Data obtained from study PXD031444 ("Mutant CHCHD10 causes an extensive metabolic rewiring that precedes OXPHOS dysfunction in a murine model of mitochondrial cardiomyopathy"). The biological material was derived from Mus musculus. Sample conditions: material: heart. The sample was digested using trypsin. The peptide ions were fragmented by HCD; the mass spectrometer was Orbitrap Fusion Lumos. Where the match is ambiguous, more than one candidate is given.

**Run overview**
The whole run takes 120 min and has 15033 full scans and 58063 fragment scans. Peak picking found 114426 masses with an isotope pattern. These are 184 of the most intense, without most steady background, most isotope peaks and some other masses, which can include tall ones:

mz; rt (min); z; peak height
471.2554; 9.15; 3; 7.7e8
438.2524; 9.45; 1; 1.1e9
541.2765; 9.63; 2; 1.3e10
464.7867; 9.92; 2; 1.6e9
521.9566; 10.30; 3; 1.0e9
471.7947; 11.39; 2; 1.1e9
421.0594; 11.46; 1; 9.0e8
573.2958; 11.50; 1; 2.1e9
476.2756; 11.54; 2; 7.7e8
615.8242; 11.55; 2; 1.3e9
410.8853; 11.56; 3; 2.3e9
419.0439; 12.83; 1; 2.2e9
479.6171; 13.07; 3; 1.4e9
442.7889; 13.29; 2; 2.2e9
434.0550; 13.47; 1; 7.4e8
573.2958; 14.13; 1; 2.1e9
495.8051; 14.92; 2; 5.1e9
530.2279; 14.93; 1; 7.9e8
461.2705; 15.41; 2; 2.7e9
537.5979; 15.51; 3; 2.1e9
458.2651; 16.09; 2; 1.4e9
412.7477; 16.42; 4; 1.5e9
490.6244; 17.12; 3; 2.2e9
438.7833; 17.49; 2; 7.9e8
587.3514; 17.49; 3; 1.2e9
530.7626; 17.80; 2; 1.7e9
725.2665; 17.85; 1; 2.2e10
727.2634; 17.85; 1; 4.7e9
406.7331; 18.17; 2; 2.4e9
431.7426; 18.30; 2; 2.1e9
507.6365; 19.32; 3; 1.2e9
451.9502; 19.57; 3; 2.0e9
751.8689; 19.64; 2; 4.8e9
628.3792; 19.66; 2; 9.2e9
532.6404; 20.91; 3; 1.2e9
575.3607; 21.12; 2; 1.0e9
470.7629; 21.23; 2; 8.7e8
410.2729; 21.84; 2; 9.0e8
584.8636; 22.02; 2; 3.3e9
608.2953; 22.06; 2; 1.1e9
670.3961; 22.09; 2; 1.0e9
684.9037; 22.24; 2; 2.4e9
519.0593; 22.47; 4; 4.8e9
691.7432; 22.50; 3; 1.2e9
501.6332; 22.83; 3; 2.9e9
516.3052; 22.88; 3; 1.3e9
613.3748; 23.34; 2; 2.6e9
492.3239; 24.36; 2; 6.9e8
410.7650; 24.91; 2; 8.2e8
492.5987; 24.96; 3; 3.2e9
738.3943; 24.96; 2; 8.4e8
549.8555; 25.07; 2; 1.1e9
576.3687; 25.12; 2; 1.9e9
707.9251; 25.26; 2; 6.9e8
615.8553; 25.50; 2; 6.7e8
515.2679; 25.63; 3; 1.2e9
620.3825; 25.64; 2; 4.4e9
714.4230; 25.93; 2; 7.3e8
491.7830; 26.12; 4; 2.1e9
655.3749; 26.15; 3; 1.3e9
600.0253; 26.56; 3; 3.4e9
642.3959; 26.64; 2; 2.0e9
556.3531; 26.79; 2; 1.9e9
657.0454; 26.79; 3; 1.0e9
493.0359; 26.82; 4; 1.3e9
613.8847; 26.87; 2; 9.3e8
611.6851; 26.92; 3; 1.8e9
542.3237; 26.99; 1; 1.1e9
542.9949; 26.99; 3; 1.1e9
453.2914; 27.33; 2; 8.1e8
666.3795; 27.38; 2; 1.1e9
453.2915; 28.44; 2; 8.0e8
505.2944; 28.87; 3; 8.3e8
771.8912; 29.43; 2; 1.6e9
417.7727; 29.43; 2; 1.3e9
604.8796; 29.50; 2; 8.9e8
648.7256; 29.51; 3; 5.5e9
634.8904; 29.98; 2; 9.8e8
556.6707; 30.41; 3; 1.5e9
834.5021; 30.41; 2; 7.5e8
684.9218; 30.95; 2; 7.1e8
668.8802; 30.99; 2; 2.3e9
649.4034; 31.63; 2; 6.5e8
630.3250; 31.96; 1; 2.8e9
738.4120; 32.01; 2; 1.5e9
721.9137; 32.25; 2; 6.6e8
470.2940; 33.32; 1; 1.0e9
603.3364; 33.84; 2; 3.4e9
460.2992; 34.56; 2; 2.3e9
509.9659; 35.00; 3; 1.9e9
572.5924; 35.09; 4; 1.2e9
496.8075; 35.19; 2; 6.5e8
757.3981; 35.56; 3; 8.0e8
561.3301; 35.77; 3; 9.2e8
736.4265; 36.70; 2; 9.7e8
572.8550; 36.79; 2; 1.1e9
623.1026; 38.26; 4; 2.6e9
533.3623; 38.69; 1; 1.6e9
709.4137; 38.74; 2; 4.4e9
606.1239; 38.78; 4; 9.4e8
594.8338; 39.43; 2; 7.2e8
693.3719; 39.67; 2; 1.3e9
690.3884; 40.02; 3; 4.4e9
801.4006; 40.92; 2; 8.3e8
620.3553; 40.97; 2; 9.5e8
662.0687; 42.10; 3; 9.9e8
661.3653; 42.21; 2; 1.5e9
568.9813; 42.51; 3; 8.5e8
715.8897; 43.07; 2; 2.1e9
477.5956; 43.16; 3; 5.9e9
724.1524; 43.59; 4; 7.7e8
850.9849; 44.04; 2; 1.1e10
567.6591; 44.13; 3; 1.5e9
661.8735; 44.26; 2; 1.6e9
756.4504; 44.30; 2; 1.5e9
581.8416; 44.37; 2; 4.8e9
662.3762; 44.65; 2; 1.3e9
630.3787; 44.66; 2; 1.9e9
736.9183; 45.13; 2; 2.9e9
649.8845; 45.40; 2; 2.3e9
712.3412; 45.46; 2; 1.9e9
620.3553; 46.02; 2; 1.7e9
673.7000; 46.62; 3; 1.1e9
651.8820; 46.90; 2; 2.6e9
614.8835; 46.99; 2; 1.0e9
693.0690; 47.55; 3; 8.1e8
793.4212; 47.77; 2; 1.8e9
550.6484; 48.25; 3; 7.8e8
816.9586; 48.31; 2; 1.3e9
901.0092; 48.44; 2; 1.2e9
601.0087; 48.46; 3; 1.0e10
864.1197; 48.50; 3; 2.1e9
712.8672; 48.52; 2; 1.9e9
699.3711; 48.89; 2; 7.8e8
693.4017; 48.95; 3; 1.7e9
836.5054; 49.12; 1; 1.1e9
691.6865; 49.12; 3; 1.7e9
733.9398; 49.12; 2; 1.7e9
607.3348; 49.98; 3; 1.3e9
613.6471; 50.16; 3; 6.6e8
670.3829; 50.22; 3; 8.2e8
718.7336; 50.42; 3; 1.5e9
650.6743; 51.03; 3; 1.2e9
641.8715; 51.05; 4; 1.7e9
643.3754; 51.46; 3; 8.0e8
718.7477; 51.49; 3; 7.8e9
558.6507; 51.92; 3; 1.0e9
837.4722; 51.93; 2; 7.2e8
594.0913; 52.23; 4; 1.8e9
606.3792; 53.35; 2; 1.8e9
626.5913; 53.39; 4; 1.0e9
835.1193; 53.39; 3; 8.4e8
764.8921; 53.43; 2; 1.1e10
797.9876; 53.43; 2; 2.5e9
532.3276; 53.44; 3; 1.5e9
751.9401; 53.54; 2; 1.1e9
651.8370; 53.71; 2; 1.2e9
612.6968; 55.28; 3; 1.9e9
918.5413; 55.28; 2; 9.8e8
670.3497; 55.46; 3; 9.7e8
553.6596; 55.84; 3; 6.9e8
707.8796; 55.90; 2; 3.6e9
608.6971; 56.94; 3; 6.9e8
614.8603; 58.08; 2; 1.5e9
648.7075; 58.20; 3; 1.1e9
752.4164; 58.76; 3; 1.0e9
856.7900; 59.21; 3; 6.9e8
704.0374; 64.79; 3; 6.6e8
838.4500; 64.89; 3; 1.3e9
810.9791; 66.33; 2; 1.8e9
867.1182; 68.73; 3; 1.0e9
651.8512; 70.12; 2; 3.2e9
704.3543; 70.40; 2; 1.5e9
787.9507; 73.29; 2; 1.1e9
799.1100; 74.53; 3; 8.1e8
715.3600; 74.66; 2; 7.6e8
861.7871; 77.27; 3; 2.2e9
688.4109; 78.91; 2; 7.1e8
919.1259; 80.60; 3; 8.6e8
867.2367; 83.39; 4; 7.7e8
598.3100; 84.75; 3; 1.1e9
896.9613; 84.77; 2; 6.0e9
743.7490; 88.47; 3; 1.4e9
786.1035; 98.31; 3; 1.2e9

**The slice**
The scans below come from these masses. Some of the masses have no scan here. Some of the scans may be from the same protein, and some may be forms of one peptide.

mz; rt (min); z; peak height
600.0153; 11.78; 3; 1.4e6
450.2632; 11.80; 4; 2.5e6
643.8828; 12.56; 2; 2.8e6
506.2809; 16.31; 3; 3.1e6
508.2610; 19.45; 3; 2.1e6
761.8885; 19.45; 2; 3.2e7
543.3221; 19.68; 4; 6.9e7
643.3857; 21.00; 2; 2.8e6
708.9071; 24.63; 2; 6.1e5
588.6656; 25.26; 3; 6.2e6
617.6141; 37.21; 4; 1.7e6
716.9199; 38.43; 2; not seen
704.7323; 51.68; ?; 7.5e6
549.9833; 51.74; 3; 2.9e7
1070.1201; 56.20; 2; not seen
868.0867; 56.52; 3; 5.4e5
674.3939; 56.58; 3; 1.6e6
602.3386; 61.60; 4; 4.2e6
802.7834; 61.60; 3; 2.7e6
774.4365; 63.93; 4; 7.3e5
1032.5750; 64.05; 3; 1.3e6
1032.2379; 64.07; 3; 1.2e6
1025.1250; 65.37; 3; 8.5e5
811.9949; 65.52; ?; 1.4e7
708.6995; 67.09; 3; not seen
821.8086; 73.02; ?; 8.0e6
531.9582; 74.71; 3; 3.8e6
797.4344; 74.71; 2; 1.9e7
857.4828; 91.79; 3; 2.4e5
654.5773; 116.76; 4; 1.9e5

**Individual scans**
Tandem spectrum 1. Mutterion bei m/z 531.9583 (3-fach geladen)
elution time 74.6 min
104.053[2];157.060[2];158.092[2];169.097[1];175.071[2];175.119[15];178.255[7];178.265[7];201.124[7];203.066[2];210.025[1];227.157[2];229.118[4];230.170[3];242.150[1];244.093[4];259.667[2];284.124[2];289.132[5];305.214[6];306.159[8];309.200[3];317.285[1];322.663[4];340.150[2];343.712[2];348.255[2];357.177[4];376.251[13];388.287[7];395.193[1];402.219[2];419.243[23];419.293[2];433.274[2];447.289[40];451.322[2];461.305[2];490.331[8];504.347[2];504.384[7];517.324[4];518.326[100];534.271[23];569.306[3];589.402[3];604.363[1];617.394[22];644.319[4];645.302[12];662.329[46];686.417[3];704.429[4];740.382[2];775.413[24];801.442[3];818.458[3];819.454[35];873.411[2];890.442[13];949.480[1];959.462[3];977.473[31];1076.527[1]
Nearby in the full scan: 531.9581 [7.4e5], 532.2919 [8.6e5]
Candidate sequences: {"(+304.21)-AAAVSDIQDLMR": "99%"}
Protein: 26S proteasome non-ATPase regulatory subunit 9 (Psmd9, Q9CR00)
Annotation:
y1	175.119
y2	306.159
y3	419.243
y4	534.271
y5	662.329
y6	775.413
y7	890.442
y8	977.473
b1	376.251
b2	447.289
b3	518.326
b4	617.394
b5	704.429
b6	819.454
y1-NH3	158.092
y2-NH3	289.132
y3-NH3	402.219
y5-H2O	644.319
y5-NH3	645.302
y5-H2O²⁺	322.663
y7-NH3	873.411
y8-H2O	959.462
b5-H2O	686.417
b6-H2O	801.442
a1	348.255
a2	419.293
a3	490.331
a4	589.402
SD-CO internal	175.071
DI-CO internal	201.124
SD internal	203.066
DI internal	229.118
IQ internal	242.150
QD internal	244.093
DIQ internal	357.177
imm(M)	104.053
intact tag	305.214

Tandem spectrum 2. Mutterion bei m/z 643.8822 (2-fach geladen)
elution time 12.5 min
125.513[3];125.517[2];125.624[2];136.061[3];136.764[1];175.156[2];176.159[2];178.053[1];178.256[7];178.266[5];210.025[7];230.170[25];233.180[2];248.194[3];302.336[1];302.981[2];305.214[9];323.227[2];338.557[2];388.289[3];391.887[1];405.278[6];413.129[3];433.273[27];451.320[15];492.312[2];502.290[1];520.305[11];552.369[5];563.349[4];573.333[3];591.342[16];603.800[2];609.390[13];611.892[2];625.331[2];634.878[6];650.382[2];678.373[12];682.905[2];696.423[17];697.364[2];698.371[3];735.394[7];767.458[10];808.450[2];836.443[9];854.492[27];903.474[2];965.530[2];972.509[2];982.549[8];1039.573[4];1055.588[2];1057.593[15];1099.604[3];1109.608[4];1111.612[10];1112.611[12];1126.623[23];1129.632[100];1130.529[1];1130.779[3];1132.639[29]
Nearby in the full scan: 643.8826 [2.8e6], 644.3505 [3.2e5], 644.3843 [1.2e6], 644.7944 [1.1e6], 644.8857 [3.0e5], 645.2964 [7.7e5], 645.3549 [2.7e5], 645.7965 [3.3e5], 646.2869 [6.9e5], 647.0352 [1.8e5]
Candidate sequences: {"(+304.21)-QSASGTK(+304.21)": "99%"}
Protein: ATP-dependent 6-phosphofructokinase, platelet type (Pfkp, Q9WUA3) (or a close relative)
Annotation:
y1	451.320
y2	552.369
y3	609.390
y4	696.423
y5	767.458
y6	854.492
b1	433.273
b2	520.305
b3	591.342
b4	678.373
b5	735.394
b6	836.443
b2-H2O	502.290
b3-H2O	573.333
a1	405.278
a2	492.312
a3	563.349
a4	650.382
a6	808.450
prec-H2O²⁺	634.878
intact tag	305.214

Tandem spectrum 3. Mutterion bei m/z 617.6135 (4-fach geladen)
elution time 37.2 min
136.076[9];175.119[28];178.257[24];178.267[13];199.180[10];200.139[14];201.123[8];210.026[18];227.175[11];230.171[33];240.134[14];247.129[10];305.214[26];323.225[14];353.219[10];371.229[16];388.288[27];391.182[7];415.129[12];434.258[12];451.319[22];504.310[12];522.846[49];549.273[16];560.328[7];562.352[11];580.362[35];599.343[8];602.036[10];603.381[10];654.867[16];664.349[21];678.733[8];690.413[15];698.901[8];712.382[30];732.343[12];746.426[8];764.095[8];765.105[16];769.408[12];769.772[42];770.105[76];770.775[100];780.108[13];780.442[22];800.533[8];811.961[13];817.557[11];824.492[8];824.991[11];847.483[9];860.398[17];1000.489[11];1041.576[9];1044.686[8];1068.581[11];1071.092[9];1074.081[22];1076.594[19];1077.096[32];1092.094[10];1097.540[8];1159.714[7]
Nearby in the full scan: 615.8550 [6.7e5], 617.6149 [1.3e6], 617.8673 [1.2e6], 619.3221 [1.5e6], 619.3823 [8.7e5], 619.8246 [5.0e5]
Candidate sequences: {"(+304.21)-ETEPK(+304.21)DDNLPIK(+304.21)R": "99%"}
Protein: CD2-associated protein (Cd2ap, Q9JLQ0)
Annotation:
y1	175.119
y4	817.557
y6	1044.686
y6²⁺	522.846
y7	1159.714
y7²⁺	580.362
y10³⁺	602.036
y12³⁺	678.733
b1	434.258
b3	664.349
b6²⁺	654.867
b7²⁺	712.382
b8²⁺	769.408
b12³⁺	765.105
y4-NH3	800.533
intact tag	305.214

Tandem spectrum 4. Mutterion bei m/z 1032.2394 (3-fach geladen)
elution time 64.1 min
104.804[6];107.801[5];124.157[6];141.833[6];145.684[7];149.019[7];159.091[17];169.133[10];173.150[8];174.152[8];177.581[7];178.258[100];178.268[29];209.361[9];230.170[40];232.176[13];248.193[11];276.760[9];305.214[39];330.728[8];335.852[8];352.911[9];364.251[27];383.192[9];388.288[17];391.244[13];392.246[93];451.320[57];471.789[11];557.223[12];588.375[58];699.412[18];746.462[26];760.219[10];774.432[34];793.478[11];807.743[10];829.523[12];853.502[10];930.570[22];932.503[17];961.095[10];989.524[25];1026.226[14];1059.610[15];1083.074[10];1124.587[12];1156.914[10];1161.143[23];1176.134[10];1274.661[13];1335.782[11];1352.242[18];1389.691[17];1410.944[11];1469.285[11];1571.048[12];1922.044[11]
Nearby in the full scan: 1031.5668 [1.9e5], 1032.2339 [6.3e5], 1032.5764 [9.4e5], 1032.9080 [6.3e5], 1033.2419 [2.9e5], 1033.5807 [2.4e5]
Candidate sequences: {"(+304.21)-SPVADSAGWVDVDK(+304.21)ETLQHK(+304.21)": "99%"}
Protein: Sulfide:quinone oxidoreductase, mitochondrial (Sqor, Q9R112)
Annotation:
y1	451.320
y4	829.523
y5	930.570
y6	1059.610
y7²⁺	746.462
y9²⁺	853.502
y15²⁺	1161.143
y19²⁺	1352.242
b1	392.246
b5	774.432
b7	932.503
b8	989.524
b10	1274.661
b11	1389.691
b15²⁺	1083.074
y3-NH3	699.412
b16-H2O²⁺	1124.587
a1	364.251
prec-H2O³⁺	1026.226
PVAD internal	383.192
imm(W)	159.091
intact tag	305.214

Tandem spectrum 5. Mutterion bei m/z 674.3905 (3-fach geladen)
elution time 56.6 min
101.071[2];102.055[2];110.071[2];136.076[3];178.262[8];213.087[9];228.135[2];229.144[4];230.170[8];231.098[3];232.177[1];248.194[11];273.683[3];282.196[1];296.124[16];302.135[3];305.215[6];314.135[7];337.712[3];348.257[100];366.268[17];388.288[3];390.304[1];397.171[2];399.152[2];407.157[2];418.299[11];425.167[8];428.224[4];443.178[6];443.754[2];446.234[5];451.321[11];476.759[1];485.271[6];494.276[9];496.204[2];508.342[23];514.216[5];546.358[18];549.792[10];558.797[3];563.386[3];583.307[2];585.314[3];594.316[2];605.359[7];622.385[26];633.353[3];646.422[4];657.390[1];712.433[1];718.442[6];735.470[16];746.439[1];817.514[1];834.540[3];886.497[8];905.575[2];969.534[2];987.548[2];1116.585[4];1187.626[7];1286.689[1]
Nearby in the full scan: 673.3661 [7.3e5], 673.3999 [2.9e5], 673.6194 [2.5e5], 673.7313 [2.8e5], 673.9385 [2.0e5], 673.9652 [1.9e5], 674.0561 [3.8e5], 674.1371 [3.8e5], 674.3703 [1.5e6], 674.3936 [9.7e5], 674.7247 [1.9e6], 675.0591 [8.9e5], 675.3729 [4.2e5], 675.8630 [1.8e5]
Candidate sequences: {"(+304.21)-LQQPDTEAVLNGK(+304.21)": "99%"}
Protein: Methylosome subunit pICln (Clns1a, Q61189)
Annotation:
y1	451.321
y2	508.342
y3	622.385
y4	735.470
y5	834.540
y6	905.575
b1	418.299
b2	546.358
b5	886.497
b6	987.548
b7	1116.585
b8	1187.626
b9	1286.689
y3-NH3	605.359
y4-NH3	718.442
y5-NH3	817.514
b3-NH3	657.390
b6-H2O	969.534
a1	390.304
a3	646.422
PDT-H2O internal	296.124
TEA internal	302.135
PDT internal	314.135
PDTE internal	443.178
PDTEA internal	514.216
imm(Q)	101.071
imm(E)	102.055
intact tag	305.215

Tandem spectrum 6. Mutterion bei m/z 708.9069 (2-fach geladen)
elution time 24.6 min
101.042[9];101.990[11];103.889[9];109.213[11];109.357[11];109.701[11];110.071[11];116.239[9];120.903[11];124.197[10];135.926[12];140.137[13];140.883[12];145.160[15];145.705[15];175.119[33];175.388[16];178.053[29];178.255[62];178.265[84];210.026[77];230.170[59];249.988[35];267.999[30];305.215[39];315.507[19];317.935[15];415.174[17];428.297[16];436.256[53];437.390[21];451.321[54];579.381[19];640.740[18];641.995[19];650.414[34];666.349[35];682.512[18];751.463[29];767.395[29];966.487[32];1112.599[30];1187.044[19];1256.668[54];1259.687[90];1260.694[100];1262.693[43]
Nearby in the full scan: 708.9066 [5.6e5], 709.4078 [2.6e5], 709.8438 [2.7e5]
Candidate sequences: {"(+304.21)-MTETAQK(+304.21)": "99%"}
Protein: F-BAR domain only protein 2 (Fcho2, Q3UQN2)
Annotation:
y1	451.321
y2	579.381
y3	650.414
y4	751.463
b1	436.256
b3	666.349
b4	767.395
b6	966.487
intact tag	305.215

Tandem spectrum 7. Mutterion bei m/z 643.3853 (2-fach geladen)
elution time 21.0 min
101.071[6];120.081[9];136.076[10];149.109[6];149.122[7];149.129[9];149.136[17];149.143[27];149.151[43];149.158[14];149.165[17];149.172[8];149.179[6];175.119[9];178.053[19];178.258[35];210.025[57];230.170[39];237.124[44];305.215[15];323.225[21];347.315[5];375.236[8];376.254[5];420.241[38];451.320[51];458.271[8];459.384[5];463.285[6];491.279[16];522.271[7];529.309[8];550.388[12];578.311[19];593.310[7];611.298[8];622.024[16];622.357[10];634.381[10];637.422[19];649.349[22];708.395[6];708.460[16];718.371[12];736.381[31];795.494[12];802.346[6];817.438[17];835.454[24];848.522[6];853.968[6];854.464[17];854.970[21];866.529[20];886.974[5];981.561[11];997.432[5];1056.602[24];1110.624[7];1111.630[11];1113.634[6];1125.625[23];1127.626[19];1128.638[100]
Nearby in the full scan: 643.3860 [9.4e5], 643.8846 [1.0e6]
Candidate sequences: {"(+304.21)-DASASVK(+304.21)": "99%"}
Protein: Spliceosome-associated protein CWC27 homolog (Cwc27, Q3TKY6)
Annotation:
y1	451.320
y2	550.388
y3	637.422
y4	708.460
y5	795.494
y6	866.529
b1	420.241
b2	491.279
b3	578.311
b4	649.349
b5	736.381
b6	835.454
y6-H2O	848.522
b5-H2O	718.371
b6-H2O	817.438
a2	463.285
prec-H2O²⁺	634.381
intact tag	305.215

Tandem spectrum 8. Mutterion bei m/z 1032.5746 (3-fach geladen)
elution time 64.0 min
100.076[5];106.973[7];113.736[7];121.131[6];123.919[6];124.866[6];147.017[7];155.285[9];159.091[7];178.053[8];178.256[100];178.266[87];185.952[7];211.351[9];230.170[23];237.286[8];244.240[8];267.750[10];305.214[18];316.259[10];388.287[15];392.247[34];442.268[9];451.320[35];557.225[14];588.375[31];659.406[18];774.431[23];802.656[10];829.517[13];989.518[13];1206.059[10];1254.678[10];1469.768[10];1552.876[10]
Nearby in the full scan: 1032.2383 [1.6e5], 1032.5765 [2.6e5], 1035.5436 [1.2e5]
Candidate sequences: {"(+304.21)-SPVADSAGWVDVDK(+304.21)ETLQHK(+304.21) selected as M+1": "90%"}
Protein: Sulfide:quinone oxidoreductase, mitochondrial (Sqor, Q9R112)
Annotation:
y1	451.320
y4	829.517
b1	392.247
b3	588.375
b4	659.406
b5	774.431
b8	989.518
imm(W)	159.091
intact tag	305.214

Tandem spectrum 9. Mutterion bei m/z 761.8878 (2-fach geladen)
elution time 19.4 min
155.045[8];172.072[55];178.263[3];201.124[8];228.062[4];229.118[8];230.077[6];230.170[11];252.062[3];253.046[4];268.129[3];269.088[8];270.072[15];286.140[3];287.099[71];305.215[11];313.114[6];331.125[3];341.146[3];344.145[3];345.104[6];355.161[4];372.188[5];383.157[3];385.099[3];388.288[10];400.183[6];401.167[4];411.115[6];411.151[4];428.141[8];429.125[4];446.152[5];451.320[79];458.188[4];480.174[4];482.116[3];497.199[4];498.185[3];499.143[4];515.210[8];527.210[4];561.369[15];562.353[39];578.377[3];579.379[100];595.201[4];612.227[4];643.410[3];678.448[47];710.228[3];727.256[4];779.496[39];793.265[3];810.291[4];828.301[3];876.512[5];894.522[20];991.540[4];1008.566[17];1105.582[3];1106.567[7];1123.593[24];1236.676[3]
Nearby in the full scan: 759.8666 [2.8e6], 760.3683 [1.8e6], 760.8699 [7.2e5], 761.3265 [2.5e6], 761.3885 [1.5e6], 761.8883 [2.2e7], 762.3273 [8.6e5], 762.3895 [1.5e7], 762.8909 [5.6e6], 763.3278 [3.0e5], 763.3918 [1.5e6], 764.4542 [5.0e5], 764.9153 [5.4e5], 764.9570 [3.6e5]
Candidate sequences: {"NGDIDNDTVQK(+304.21)": "99%"}
Protein: ATP-dependent 6-phosphofructokinase, platelet type (Pfkp, Q9WUA3)
Annotation:
y1	451.320
y2	579.379
y3	678.448
y4	779.496
y5	894.522
y6	1008.566
y7	1123.593
y8	1236.676
b2	172.072
b3	287.099
b4	400.183
b5	515.210
y2-H2O	561.369
y2-NH3	562.353
y5-H2O	876.512
y6-NH3	991.540
y7-H2O	1105.582
y7-NH3	1106.567
b2-NH3	155.045
b3-H2O	269.088
b3-NH3	270.072
b4-NH3	383.157
b5-H2O	497.199
b5-NH3	498.185
b6-NH3	612.227
b7-NH3	727.256
b8-NH3	828.301
a4	372.188
TV internal	201.124
DI internal	229.118
DN internal	230.077
GDI internal	286.140
NDT-H2O internal	313.114
NDT internal	331.125
DID internal	344.145
DND internal	345.104
GDID internal	401.167
DNDT internal	446.152
DIDN internal	458.188
intact tag	305.215

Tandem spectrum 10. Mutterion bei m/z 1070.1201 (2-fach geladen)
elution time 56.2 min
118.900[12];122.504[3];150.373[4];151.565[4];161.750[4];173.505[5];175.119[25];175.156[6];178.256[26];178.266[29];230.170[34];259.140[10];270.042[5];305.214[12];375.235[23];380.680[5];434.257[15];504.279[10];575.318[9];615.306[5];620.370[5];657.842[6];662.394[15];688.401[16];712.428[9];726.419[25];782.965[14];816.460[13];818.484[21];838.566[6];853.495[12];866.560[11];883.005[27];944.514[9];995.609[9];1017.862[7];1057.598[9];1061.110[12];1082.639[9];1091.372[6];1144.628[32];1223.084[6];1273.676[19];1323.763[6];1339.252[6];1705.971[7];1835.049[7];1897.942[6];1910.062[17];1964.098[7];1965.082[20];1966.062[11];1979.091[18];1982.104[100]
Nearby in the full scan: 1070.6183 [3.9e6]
Candidate sequences: {"(+304.21)-EK(+304.21)ESLQQLAEVTR": "99%"}
Protein: Glucosidase 2 subunit beta (Prkcsh, O08795)
Annotation:
y1	175.119
y3	375.235
y4	504.279
y5	575.318
y6	688.401
y7	816.460
y8	944.514
y9	1057.598
y10	1144.628
y11	1273.676
y12	1705.971
y12²⁺	853.495
b1	434.257
b2	866.560
b3	995.609
b4	1082.639
b6	1323.763
b6²⁺	662.394
b7²⁺	726.419
b8²⁺	782.965
b9²⁺	818.484
b10²⁺	883.005
y2-NH3	259.140
a2	838.566
prec-H2O²⁺	1061.110
intact tag	305.214

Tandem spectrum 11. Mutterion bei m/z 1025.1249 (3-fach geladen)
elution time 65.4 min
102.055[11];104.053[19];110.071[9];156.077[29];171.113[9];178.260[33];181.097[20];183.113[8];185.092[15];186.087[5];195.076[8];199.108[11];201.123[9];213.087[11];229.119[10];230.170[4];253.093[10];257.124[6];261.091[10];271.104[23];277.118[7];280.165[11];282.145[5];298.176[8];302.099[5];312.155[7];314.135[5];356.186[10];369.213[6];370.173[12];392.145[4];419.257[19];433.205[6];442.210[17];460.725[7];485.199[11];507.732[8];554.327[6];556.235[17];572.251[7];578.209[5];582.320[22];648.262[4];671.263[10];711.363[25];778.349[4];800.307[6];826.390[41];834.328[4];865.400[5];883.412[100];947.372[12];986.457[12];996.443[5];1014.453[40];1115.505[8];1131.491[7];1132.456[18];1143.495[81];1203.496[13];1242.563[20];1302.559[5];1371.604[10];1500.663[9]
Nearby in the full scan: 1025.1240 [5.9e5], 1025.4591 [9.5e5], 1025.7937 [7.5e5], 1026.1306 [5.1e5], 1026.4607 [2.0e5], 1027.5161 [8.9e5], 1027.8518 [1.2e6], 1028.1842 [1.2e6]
Candidate sequences: {"(+304.21)-NYEDGMEVETTPTVAGQFEDADVDH": "99%"}
Protein: Methylosome subunit pICln (Clns1a, Q61189)
Annotation:
y1	156.077
y2	271.104
y3	370.173
y4	485.199
y5	556.235
y6	671.263
y7	800.307
y8	947.372
y10	1132.456
y11	1203.496
y12	1302.559
y14	1500.663
b1	419.257
b2	582.320
b3	711.363
b4	826.390
b5	883.412
b6	1014.453
b7	1143.495
b8	1242.563
b9	1371.604
y2-H2O	253.093
b5-H2O	865.400
b6-H2O	996.443
a2	554.327
a6	986.457
a7	1115.505
VA internal	171.113
TP-H2O internal	181.097
TV-H2O internal	183.113
GQ internal	186.087
TP internal	199.108
TV internal	201.123
EV internal	229.119
AGQ internal	257.124
ME internal	261.091
FE internal	277.118
PTV-H2O internal	280.165
PTV internal	298.176
EDG internal	302.099
PTVA internal	369.213
FED internal	392.145
imm(E)	102.055
imm(M)	104.053
imm(H)	110.071

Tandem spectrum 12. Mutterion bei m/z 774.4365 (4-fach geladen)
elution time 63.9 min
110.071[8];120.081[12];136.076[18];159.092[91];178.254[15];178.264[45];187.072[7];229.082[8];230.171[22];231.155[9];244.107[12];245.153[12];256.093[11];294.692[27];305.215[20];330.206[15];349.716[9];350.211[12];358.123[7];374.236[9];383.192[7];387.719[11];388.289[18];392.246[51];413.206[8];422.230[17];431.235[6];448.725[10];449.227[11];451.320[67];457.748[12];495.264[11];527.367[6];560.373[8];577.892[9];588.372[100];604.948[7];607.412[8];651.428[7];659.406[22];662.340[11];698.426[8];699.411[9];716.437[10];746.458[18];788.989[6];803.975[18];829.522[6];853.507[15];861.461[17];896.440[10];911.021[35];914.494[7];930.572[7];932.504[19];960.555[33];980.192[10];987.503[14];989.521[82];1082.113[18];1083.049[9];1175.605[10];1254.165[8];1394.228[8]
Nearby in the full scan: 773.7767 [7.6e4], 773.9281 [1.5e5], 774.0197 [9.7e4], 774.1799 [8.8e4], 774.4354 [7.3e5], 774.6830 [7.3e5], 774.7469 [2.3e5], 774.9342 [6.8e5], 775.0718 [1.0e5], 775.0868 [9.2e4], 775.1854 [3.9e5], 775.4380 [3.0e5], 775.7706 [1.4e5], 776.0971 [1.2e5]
Same neutral mass as scan 4, at another charge and at about the same time. Recurring here: that scan's b1, b7, b8, y1, y4, y5, y7²⁺ and y9²⁺.
Candidate sequences: {"(+304.21)-SPVADSAGWVDVDK(+304.21)ETLQHK(+304.21)": "90%"}
Protein: Sulfide:quinone oxidoreductase, mitochondrial (Sqor, Q9R112)
Annotation:
y1	451.320
y2²⁺	294.692
y3	716.437
y4	829.522
y5	930.572
y7²⁺	746.458
y8²⁺	803.975
y9²⁺	853.507
y10²⁺	911.021
y11²⁺	960.555
y13²⁺	1082.113
b1	392.246
b3	588.372
b4	659.406
b6	861.461
b7	932.504
b8	989.521
b9	1175.605
b18²⁺	1254.165
y3-H2O	698.426
y3-NH3	699.411
y3-NH3²⁺	350.211
b7-H2O	914.494
a3	560.373
AD internal	187.072
GW internal	244.107
PVAD internal	383.192
imm(H)	110.071
imm(W)	159.092
intact tag	305.215

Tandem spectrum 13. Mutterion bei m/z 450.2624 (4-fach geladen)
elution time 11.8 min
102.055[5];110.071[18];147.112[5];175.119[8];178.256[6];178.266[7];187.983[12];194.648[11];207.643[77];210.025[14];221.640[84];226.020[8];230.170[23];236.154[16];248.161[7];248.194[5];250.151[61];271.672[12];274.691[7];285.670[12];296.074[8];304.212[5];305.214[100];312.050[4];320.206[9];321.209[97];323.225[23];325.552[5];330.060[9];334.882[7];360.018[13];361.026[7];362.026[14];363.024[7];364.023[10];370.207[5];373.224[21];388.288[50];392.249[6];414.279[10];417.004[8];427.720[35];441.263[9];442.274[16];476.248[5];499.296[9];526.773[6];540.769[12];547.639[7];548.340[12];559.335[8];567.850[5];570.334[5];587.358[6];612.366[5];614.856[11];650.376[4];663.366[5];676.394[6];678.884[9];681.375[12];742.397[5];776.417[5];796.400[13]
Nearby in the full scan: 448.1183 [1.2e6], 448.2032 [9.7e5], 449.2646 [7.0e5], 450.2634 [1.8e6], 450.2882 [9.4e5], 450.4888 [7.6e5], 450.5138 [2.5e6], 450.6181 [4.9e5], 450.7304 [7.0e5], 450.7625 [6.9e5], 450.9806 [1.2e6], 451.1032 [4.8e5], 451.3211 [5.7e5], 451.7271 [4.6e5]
Candidate sequences: {"(+304.21)-HGAK(+304.21)DK(+304.21)DD": "98%"}
Protein: Myosin regulatory light chain 12B (Myl12b, Q3THE2) (or a close relative)
Annotation:
y3	681.375
y4	796.400
y5²⁺	614.856
y6²⁺	650.376
y7²⁺	678.884
b1	442.274
b1²⁺	221.640
b2	499.296
b2²⁺	250.151
b3	570.334
b3²⁺	285.670
b4³⁺	334.882
b5²⁺	559.335
b5³⁺	373.224
y3-H2O	663.366
a1	414.279
GAK(+304.21)D internal	676.394
imm(H)	110.071
intact tag	305.214

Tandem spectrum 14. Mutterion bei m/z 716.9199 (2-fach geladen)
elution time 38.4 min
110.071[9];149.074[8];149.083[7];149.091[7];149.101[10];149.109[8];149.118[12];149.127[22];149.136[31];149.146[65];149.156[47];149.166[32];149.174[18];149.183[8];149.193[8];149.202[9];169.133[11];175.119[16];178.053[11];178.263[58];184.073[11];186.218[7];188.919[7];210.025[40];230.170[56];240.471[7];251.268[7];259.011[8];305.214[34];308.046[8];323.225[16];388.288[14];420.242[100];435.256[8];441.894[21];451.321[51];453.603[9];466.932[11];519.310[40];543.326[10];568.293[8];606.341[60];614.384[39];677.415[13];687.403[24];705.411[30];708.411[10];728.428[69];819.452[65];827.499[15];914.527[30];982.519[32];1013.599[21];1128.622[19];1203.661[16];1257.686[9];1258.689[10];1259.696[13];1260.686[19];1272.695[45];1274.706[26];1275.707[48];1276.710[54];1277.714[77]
Candidate sequences: {"(+304.21)-DVSVNYK(+304.21)": "99%"}
Protein: Sulfide:quinone oxidoreductase, mitochondrial (Sqor, Q9R112)
Annotation:
y1	451.321
y2	614.384
y3	728.428
y4	827.499
y5	914.527
y6	1013.599
b1	420.242
b2	519.310
b3	606.341
b4	705.411
b5	819.452
b6	982.519
b4-H2O	687.403
a4	677.415
prec-NH3²⁺	708.411
intact tag	305.214

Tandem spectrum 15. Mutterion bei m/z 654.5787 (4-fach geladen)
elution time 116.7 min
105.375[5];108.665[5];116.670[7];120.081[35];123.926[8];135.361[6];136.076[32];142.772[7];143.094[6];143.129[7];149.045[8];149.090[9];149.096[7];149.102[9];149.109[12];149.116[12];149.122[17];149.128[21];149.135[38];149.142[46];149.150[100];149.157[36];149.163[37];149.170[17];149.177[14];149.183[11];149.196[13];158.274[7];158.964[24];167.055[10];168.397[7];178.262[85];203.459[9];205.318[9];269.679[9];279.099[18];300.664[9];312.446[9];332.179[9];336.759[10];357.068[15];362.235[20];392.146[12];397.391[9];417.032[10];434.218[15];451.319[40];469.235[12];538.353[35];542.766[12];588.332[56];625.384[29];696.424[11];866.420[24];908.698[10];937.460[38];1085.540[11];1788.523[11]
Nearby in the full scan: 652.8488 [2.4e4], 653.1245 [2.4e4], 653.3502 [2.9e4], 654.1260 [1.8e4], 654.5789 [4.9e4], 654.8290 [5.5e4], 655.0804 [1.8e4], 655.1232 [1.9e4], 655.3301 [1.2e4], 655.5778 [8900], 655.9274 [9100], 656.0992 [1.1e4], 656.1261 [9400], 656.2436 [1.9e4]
Candidate sequences: {"(+304.21)-GPEYDAFLDEFMEAASSK(+304.21)": "90%"}
Protein: NADP-dependent malic enzyme (Me1, P06801)
Annotation:
y1	451.319
y2	538.353
y2²⁺	269.679
y3	625.384
y4	696.424
b1	362.235
b3	588.332
b5	866.420
b6	937.460
DEF internal	392.146
imm(F)	120.081
imm(Y)	136.076

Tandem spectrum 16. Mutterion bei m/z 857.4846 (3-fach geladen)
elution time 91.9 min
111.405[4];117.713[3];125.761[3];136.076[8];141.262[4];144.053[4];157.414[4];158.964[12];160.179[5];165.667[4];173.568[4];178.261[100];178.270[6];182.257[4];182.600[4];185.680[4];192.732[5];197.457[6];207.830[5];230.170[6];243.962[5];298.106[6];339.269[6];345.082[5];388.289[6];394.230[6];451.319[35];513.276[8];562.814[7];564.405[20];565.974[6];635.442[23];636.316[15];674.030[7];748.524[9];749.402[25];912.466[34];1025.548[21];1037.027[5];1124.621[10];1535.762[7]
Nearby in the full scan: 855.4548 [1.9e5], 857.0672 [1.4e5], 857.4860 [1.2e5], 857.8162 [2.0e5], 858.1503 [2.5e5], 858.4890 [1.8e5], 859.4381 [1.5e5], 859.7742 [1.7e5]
Candidate sequences: {"(+304.21)-ESDIYIVANEAGQQLALK(+304.21)": "99%"}
Protein: Serine/threonine-protein kinase RIO2 (Riok2, Q9CQS5)
Annotation:
y1	451.319
y2	564.405
y3	635.442
y4	748.524
b3	636.316
b4	749.402
b5	912.466
b6	1025.548
b7	1124.621
imm(Y)	136.076

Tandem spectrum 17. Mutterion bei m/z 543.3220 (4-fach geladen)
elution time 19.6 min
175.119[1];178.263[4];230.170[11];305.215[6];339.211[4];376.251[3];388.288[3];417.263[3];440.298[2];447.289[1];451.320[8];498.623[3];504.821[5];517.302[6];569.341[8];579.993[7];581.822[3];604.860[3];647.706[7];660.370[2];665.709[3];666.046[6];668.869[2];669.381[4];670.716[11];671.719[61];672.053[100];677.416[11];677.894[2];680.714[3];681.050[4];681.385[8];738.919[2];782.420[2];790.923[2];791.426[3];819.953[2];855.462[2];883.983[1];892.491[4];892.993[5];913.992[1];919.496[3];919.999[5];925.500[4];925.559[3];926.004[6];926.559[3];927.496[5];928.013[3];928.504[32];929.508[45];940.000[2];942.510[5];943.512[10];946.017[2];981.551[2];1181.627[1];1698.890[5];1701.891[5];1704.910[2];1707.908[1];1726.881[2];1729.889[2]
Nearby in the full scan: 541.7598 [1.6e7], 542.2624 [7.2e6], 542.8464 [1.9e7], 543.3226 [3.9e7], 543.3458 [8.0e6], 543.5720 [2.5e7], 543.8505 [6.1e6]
Candidate sequences: {"(+304.21)-AAK(+304.21)EEAERPEK(+304.21)": "90%"}
Protein: Glucosidase 2 subunit beta (Prkcsh, O08795)
Annotation:
y1	451.320
y3	677.416
y3²⁺	339.211
y4²⁺	417.263
y6²⁺	517.302
y7²⁺	581.822
b1	376.251
b2	447.289
b3²⁺	440.298
b4²⁺	504.821
b5²⁺	569.341
b6²⁺	604.860
b7²⁺	669.381
b8³⁺	498.623
b7-H2O²⁺	660.370
b8-NH3²⁺	738.919
intact tag	305.215

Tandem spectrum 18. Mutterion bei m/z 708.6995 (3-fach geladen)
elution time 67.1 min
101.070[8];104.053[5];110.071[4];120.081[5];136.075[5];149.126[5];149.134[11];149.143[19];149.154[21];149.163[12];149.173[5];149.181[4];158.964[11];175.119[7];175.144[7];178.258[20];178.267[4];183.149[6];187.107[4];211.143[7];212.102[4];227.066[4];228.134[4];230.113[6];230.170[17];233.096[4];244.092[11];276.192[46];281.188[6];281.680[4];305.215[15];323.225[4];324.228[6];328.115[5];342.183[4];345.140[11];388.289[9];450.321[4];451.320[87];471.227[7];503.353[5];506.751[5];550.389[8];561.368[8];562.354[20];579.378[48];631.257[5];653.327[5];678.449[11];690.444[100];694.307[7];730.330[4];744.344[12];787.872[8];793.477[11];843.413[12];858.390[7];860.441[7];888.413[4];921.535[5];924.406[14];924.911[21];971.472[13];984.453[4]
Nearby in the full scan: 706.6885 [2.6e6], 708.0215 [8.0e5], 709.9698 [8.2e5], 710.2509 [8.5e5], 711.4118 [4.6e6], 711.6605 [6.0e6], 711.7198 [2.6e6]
Candidate sequences: {"LPLMEC(+57.02)VQMTQDVQK(+304.21)": "99%"}
Protein: ATP-dependent 6-phosphofructokinase, platelet type (Pfkp, Q9WUA3)
Annotation:
y1	451.320
y2	579.378
y3	678.449
y4	793.477
y5	921.535
b2	211.143
b3	324.228
b6	744.344
b7	843.413
b8	971.472
y2-H2O	561.368
y2-NH3	562.354
y2-NH3²⁺	281.680
a2	183.149
PLM internal	342.183
TQD internal	345.140
PLME internal	471.227
PLMEC(+57.02) internal	631.257
PLMEC(+57.02)V internal	730.330
imm(Q)	101.070
imm(M)	104.053
intact tag	305.215

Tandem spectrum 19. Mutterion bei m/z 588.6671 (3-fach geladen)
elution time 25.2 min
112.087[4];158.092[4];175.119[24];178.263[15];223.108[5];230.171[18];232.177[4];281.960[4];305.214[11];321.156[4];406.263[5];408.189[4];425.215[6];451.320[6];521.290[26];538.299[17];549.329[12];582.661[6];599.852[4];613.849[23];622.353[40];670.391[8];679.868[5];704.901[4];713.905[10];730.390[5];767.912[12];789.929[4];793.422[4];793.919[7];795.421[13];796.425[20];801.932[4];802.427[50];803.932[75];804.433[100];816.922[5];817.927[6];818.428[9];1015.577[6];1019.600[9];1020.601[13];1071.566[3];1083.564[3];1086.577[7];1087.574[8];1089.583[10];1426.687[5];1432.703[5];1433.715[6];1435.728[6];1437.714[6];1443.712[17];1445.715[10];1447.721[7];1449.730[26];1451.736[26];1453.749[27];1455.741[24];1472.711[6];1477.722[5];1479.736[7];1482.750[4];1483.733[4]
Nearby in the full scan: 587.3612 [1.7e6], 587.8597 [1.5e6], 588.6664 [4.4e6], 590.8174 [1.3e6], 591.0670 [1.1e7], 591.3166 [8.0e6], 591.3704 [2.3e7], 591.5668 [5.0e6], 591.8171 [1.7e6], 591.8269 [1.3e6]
Candidate sequences: {"(+304.21)-TDSGK(+304.21)EISYR": "99%"}
Protein: Sulfide:quinone oxidoreductase, mitochondrial (Sqor, Q9R112)
Annotation:
y1	175.119
y3	425.215
y4	538.299
y8²⁺	622.353
y9²⁺	679.868
b1	406.263
b2	521.290
b5²⁺	549.329
b6²⁺	613.849
b7²⁺	670.391
b8²⁺	713.905
y1-NH3	158.092
y2-NH3	321.156
y3-NH3	408.189
b8-H2O²⁺	704.901
prec-H2O³⁺	582.661
imm(R-NH3)	112.087
intact tag	305.214

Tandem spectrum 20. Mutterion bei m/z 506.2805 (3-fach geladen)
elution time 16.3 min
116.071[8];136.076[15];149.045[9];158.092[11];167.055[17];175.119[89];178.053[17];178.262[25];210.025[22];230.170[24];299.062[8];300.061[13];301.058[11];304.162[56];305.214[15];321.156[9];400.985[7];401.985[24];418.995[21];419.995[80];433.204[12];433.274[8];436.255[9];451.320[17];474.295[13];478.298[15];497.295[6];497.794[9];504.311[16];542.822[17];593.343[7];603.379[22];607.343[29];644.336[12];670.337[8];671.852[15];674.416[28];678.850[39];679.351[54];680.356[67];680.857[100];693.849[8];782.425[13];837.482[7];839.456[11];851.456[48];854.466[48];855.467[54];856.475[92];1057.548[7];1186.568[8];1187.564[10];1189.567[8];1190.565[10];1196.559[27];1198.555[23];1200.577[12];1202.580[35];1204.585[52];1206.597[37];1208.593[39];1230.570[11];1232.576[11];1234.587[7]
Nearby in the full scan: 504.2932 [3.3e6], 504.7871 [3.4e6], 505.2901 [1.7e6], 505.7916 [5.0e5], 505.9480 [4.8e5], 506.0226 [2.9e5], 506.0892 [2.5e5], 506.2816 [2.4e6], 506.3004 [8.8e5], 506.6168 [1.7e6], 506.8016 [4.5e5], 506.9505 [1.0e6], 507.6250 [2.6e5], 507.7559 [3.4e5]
Candidate sequences: {"(+304.21)-MSK(+304.21)EEER": "95%"}
Protein: Nuclear factor 1 A-type (Nfia, Q02780)
Annotation:
y1	175.119
y2	304.162
y3	433.204
b1	436.255
b3²⁺	478.298
b4²⁺	542.822
b5²⁺	607.343
y1-NH3	158.092
intact tag	305.214

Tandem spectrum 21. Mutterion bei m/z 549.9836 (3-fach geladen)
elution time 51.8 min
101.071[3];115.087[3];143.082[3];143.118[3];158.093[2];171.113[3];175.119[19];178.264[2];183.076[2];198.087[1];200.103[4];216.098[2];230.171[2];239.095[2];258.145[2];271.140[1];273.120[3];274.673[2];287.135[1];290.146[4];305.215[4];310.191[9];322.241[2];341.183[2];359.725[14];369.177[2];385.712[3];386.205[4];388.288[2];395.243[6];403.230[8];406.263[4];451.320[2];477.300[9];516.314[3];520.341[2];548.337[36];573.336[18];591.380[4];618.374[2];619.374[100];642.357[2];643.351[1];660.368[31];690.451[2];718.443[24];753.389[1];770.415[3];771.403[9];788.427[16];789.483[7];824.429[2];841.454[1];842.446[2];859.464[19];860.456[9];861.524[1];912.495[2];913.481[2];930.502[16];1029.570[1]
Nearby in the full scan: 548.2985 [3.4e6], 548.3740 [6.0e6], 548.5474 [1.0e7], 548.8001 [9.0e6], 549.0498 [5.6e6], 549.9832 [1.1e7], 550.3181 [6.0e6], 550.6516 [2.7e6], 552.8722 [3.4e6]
Candidate sequences: {"(+304.21)-TAAAVAAQSGILDR": "99%"}
Protein: Sulfide:quinone oxidoreductase, mitochondrial (Sqor, Q9R112)
Annotation:
y1	175.119
y2	290.146
y3	403.230
y4	516.314
y5	573.336
y6	660.368
y7	788.427
y8	859.464
y9	930.502
y10	1029.570
b1	406.263
b2	477.300
b3	548.337
b4	619.374
b5	718.443
b6	789.483
y1-NH3	158.093
y2-NH3	273.120
y3-NH3	386.205
y6-H2O	642.357
y7-H2O	770.415
y7-NH3	771.403
y7-H2O²⁺	385.712
y8-H2O	841.454
y9-H2O	912.495
y9-NH3	913.481
a3	520.341
a4	591.380
a5	690.451
AA-CO internal	115.087
AA internal	143.082
AV-CO internal	143.118
AV internal	171.113
QS-H2O internal	198.087
AQ internal	200.103
QS internal	216.098
SGI internal	258.145
AAQ internal	271.140
AQS internal	287.135
imm(Q)	101.071
intact tag	305.215

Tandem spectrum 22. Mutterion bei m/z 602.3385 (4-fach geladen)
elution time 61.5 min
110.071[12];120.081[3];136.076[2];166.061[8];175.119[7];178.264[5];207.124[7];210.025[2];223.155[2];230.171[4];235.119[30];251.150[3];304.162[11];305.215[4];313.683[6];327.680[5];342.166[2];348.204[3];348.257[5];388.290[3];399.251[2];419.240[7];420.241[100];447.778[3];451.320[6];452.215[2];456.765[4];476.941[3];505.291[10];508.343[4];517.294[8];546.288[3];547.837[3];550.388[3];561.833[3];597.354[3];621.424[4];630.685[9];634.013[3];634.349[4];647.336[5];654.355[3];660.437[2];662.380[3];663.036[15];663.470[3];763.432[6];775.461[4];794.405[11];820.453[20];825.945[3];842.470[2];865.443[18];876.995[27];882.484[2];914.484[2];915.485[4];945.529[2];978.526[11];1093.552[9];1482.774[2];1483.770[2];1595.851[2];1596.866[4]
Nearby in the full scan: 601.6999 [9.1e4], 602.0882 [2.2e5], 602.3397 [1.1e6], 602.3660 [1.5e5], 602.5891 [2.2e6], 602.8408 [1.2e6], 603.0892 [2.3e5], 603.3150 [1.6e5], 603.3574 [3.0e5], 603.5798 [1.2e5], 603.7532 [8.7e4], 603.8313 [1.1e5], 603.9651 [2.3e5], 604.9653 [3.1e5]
Candidate sequences: {"(+304.21)-DPHLNK(+304.21)DLAFTLEER": "99%"}
Protein: NADP-dependent malic enzyme (Me1, P06801)
Annotation:
y1	175.119
y2	304.162
y4	546.288
y5	647.336
y6	794.405
y7	865.443
y8	978.526
y9	1093.552
y10²⁺	763.432
y11²⁺	820.453
y12²⁺	876.995
y13²⁺	945.529
y13³⁺	630.685
y14³⁺	663.036
b1	420.241
b2	517.294
b3	654.355
b3²⁺	327.680
b7³⁺	476.941
PH-CO internal	207.124
HL-CO internal	223.155
PH internal	235.119
HL internal	251.150
PHL internal	348.204
LNK(+304.21) internal	660.437
NK(+304.21)D internal	662.380
LNK(+304.21)D internal	775.461
imm(H)	110.071
imm(F)	120.081
intact tag	305.215

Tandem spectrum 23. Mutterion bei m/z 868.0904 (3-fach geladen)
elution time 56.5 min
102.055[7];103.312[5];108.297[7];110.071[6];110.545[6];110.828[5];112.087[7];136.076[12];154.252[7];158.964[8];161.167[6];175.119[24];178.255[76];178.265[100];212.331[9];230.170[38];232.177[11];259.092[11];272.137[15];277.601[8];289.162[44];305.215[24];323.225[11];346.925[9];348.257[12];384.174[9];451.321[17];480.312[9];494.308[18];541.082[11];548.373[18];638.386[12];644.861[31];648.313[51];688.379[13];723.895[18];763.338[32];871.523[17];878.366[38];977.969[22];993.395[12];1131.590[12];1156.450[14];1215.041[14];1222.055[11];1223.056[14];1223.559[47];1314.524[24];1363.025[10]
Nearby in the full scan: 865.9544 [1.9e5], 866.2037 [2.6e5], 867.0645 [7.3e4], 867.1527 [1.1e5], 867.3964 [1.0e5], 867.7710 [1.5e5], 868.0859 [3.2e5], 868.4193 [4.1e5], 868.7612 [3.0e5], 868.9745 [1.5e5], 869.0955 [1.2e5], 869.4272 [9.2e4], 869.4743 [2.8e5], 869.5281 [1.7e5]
Candidate sequences: {"(+304.21)-K(+304.21)SYWDSAYDDDVMENR": "90%"}
Protein: Sorting nexin-17 (Snx17, Q8BVL3)
Annotation:
y1	175.119
y2	289.162
y5	648.313
y6	763.338
y7	878.366
y8	993.395
y9	1156.450
y11	1314.524
b3²⁺	494.308
b5²⁺	644.861
b6²⁺	688.379
b7²⁺	723.895
b11²⁺	977.969
y2-NH3	272.137
imm(E)	102.055
imm(R-NH3)	112.087
imm(Y)	136.076
intact tag	305.215

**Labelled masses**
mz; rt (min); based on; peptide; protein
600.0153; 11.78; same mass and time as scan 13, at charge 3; (+304.21)-HGAK(+304.21)DK(+304.21)DD; Myl12b (or a close relative)
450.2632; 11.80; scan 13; (+304.21)-HGAK(+304.21)DK(+304.21)DD; Myl12b (or a close relative)
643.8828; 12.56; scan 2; (+304.21)-QSASGTK(+304.21); Pfkp (or a close relative)
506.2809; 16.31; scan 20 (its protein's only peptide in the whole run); (+304.21)-MSK(+304.21)EEER; Nfia (rests on one peptide)
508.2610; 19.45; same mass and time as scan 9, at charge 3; NGDIDNDTVQK(+304.21); Pfkp
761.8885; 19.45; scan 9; NGDIDNDTVQK(+304.21); Pfkp
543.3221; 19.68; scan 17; (+304.21)-AAK(+304.21)EEAERPEK(+304.21); Prkcsh
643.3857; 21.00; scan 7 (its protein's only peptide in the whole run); (+304.21)-DASASVK(+304.21); Cwc27 (rests on one peptide)
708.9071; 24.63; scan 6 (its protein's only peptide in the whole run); (+304.21)-MTETAQK(+304.21); Fcho2 (rests on one peptide)
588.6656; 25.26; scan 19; (+304.21)-TDSGK(+304.21)EISYR; Sqor
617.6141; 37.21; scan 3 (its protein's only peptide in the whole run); (+304.21)-ETEPK(+304.21)DDNLPIK(+304.21)R; Cd2ap (rests on one peptide)
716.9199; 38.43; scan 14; (+304.21)-DVSVNYK(+304.21); Sqor
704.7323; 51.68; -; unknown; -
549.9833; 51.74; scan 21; (+304.21)-TAAAVAAQSGILDR; Sqor
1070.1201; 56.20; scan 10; (+304.21)-EK(+304.21)ESLQQLAEVTR; Prkcsh
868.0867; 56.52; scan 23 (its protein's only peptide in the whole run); (+304.21)-K(+304.21)SYWDSAYDDDVMENR; Snx17 (rests on one peptide)
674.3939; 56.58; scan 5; (+304.21)-LQQPDTEAVLNGK(+304.21); Clns1a
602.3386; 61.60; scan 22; (+304.21)-DPHLNK(+304.21)DLAFTLEER; Me1
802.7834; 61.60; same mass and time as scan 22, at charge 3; (+304.21)-DPHLNK(+304.21)DLAFTLEER; Me1
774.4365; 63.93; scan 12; (+304.21)-SPVADSAGWVDVDK(+304.21)ETLQHK(+304.21); Sqor
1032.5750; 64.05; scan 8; (+304.21)-SPVADSAGWVDVDK(+304.21)ETLQHK(+304.21) selected as M+1; Sqor
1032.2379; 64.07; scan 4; (+304.21)-SPVADSAGWVDVDK(+304.21)ETLQHK(+304.21); Sqor
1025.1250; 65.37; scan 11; (+304.21)-NYEDGMEVETTPTVAGQFEDADVDH; Clns1a
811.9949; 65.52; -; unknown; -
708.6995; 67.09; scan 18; LPLMEC(+57.02)VQMTQDVQK(+304.21); Pfkp
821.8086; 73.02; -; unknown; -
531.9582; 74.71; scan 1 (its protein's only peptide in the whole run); (+304.21)-AAAVSDIQDLMR; Psmd9 (rests on one peptide)
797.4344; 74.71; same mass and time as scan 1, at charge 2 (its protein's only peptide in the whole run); (+304.21)-AAAVSDIQDLMR; Psmd9 (rests on one peptide)
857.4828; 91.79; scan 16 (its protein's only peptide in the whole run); (+304.21)-ESDIYIVANEAGQQLALK(+304.21); Riok2 (rests on one peptide)
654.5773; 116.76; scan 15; (+304.21)-GPEYDAFLDEFMEAASSK(+304.21); Me1

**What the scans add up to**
- Scans 2, 9 and 18: 3 peptides of ATP-dependent 6-phosphofructokinase, platelet type (Pfkp, Q9WUA3). These scans cover residues 150-160, 354-368 and 567-573 of its 784 residues. 1 of the peptides could also come from a close relative.
- Scans 4, 8, 12, 14, 19 and 21: 4 peptides of Sulfide:quinone oxidoreductase, mitochondrial (Sqor, Q9R112). These scans cover residues 130-139, 254-260, 307-326 and 345-358 of its 450 residues.
- Scans 5 and 11: 2 peptides of Methylosome subunit pICln (Clns1a, Q61189). These scans cover residues 18-30 and 212-236 of its 236 residues.
- Scans 10 and 17: 2 peptides of Glucosidase 2 subunit beta (Prkcsh, O08795). These scans cover residues 123-135 and 178-188 of its 521 residues.
- Scans 15 and 22: 2 peptides of NADP-dependent malic enzyme (Me1, P06801). These scans cover residues 21-35 and 218-235 of its 572 residues.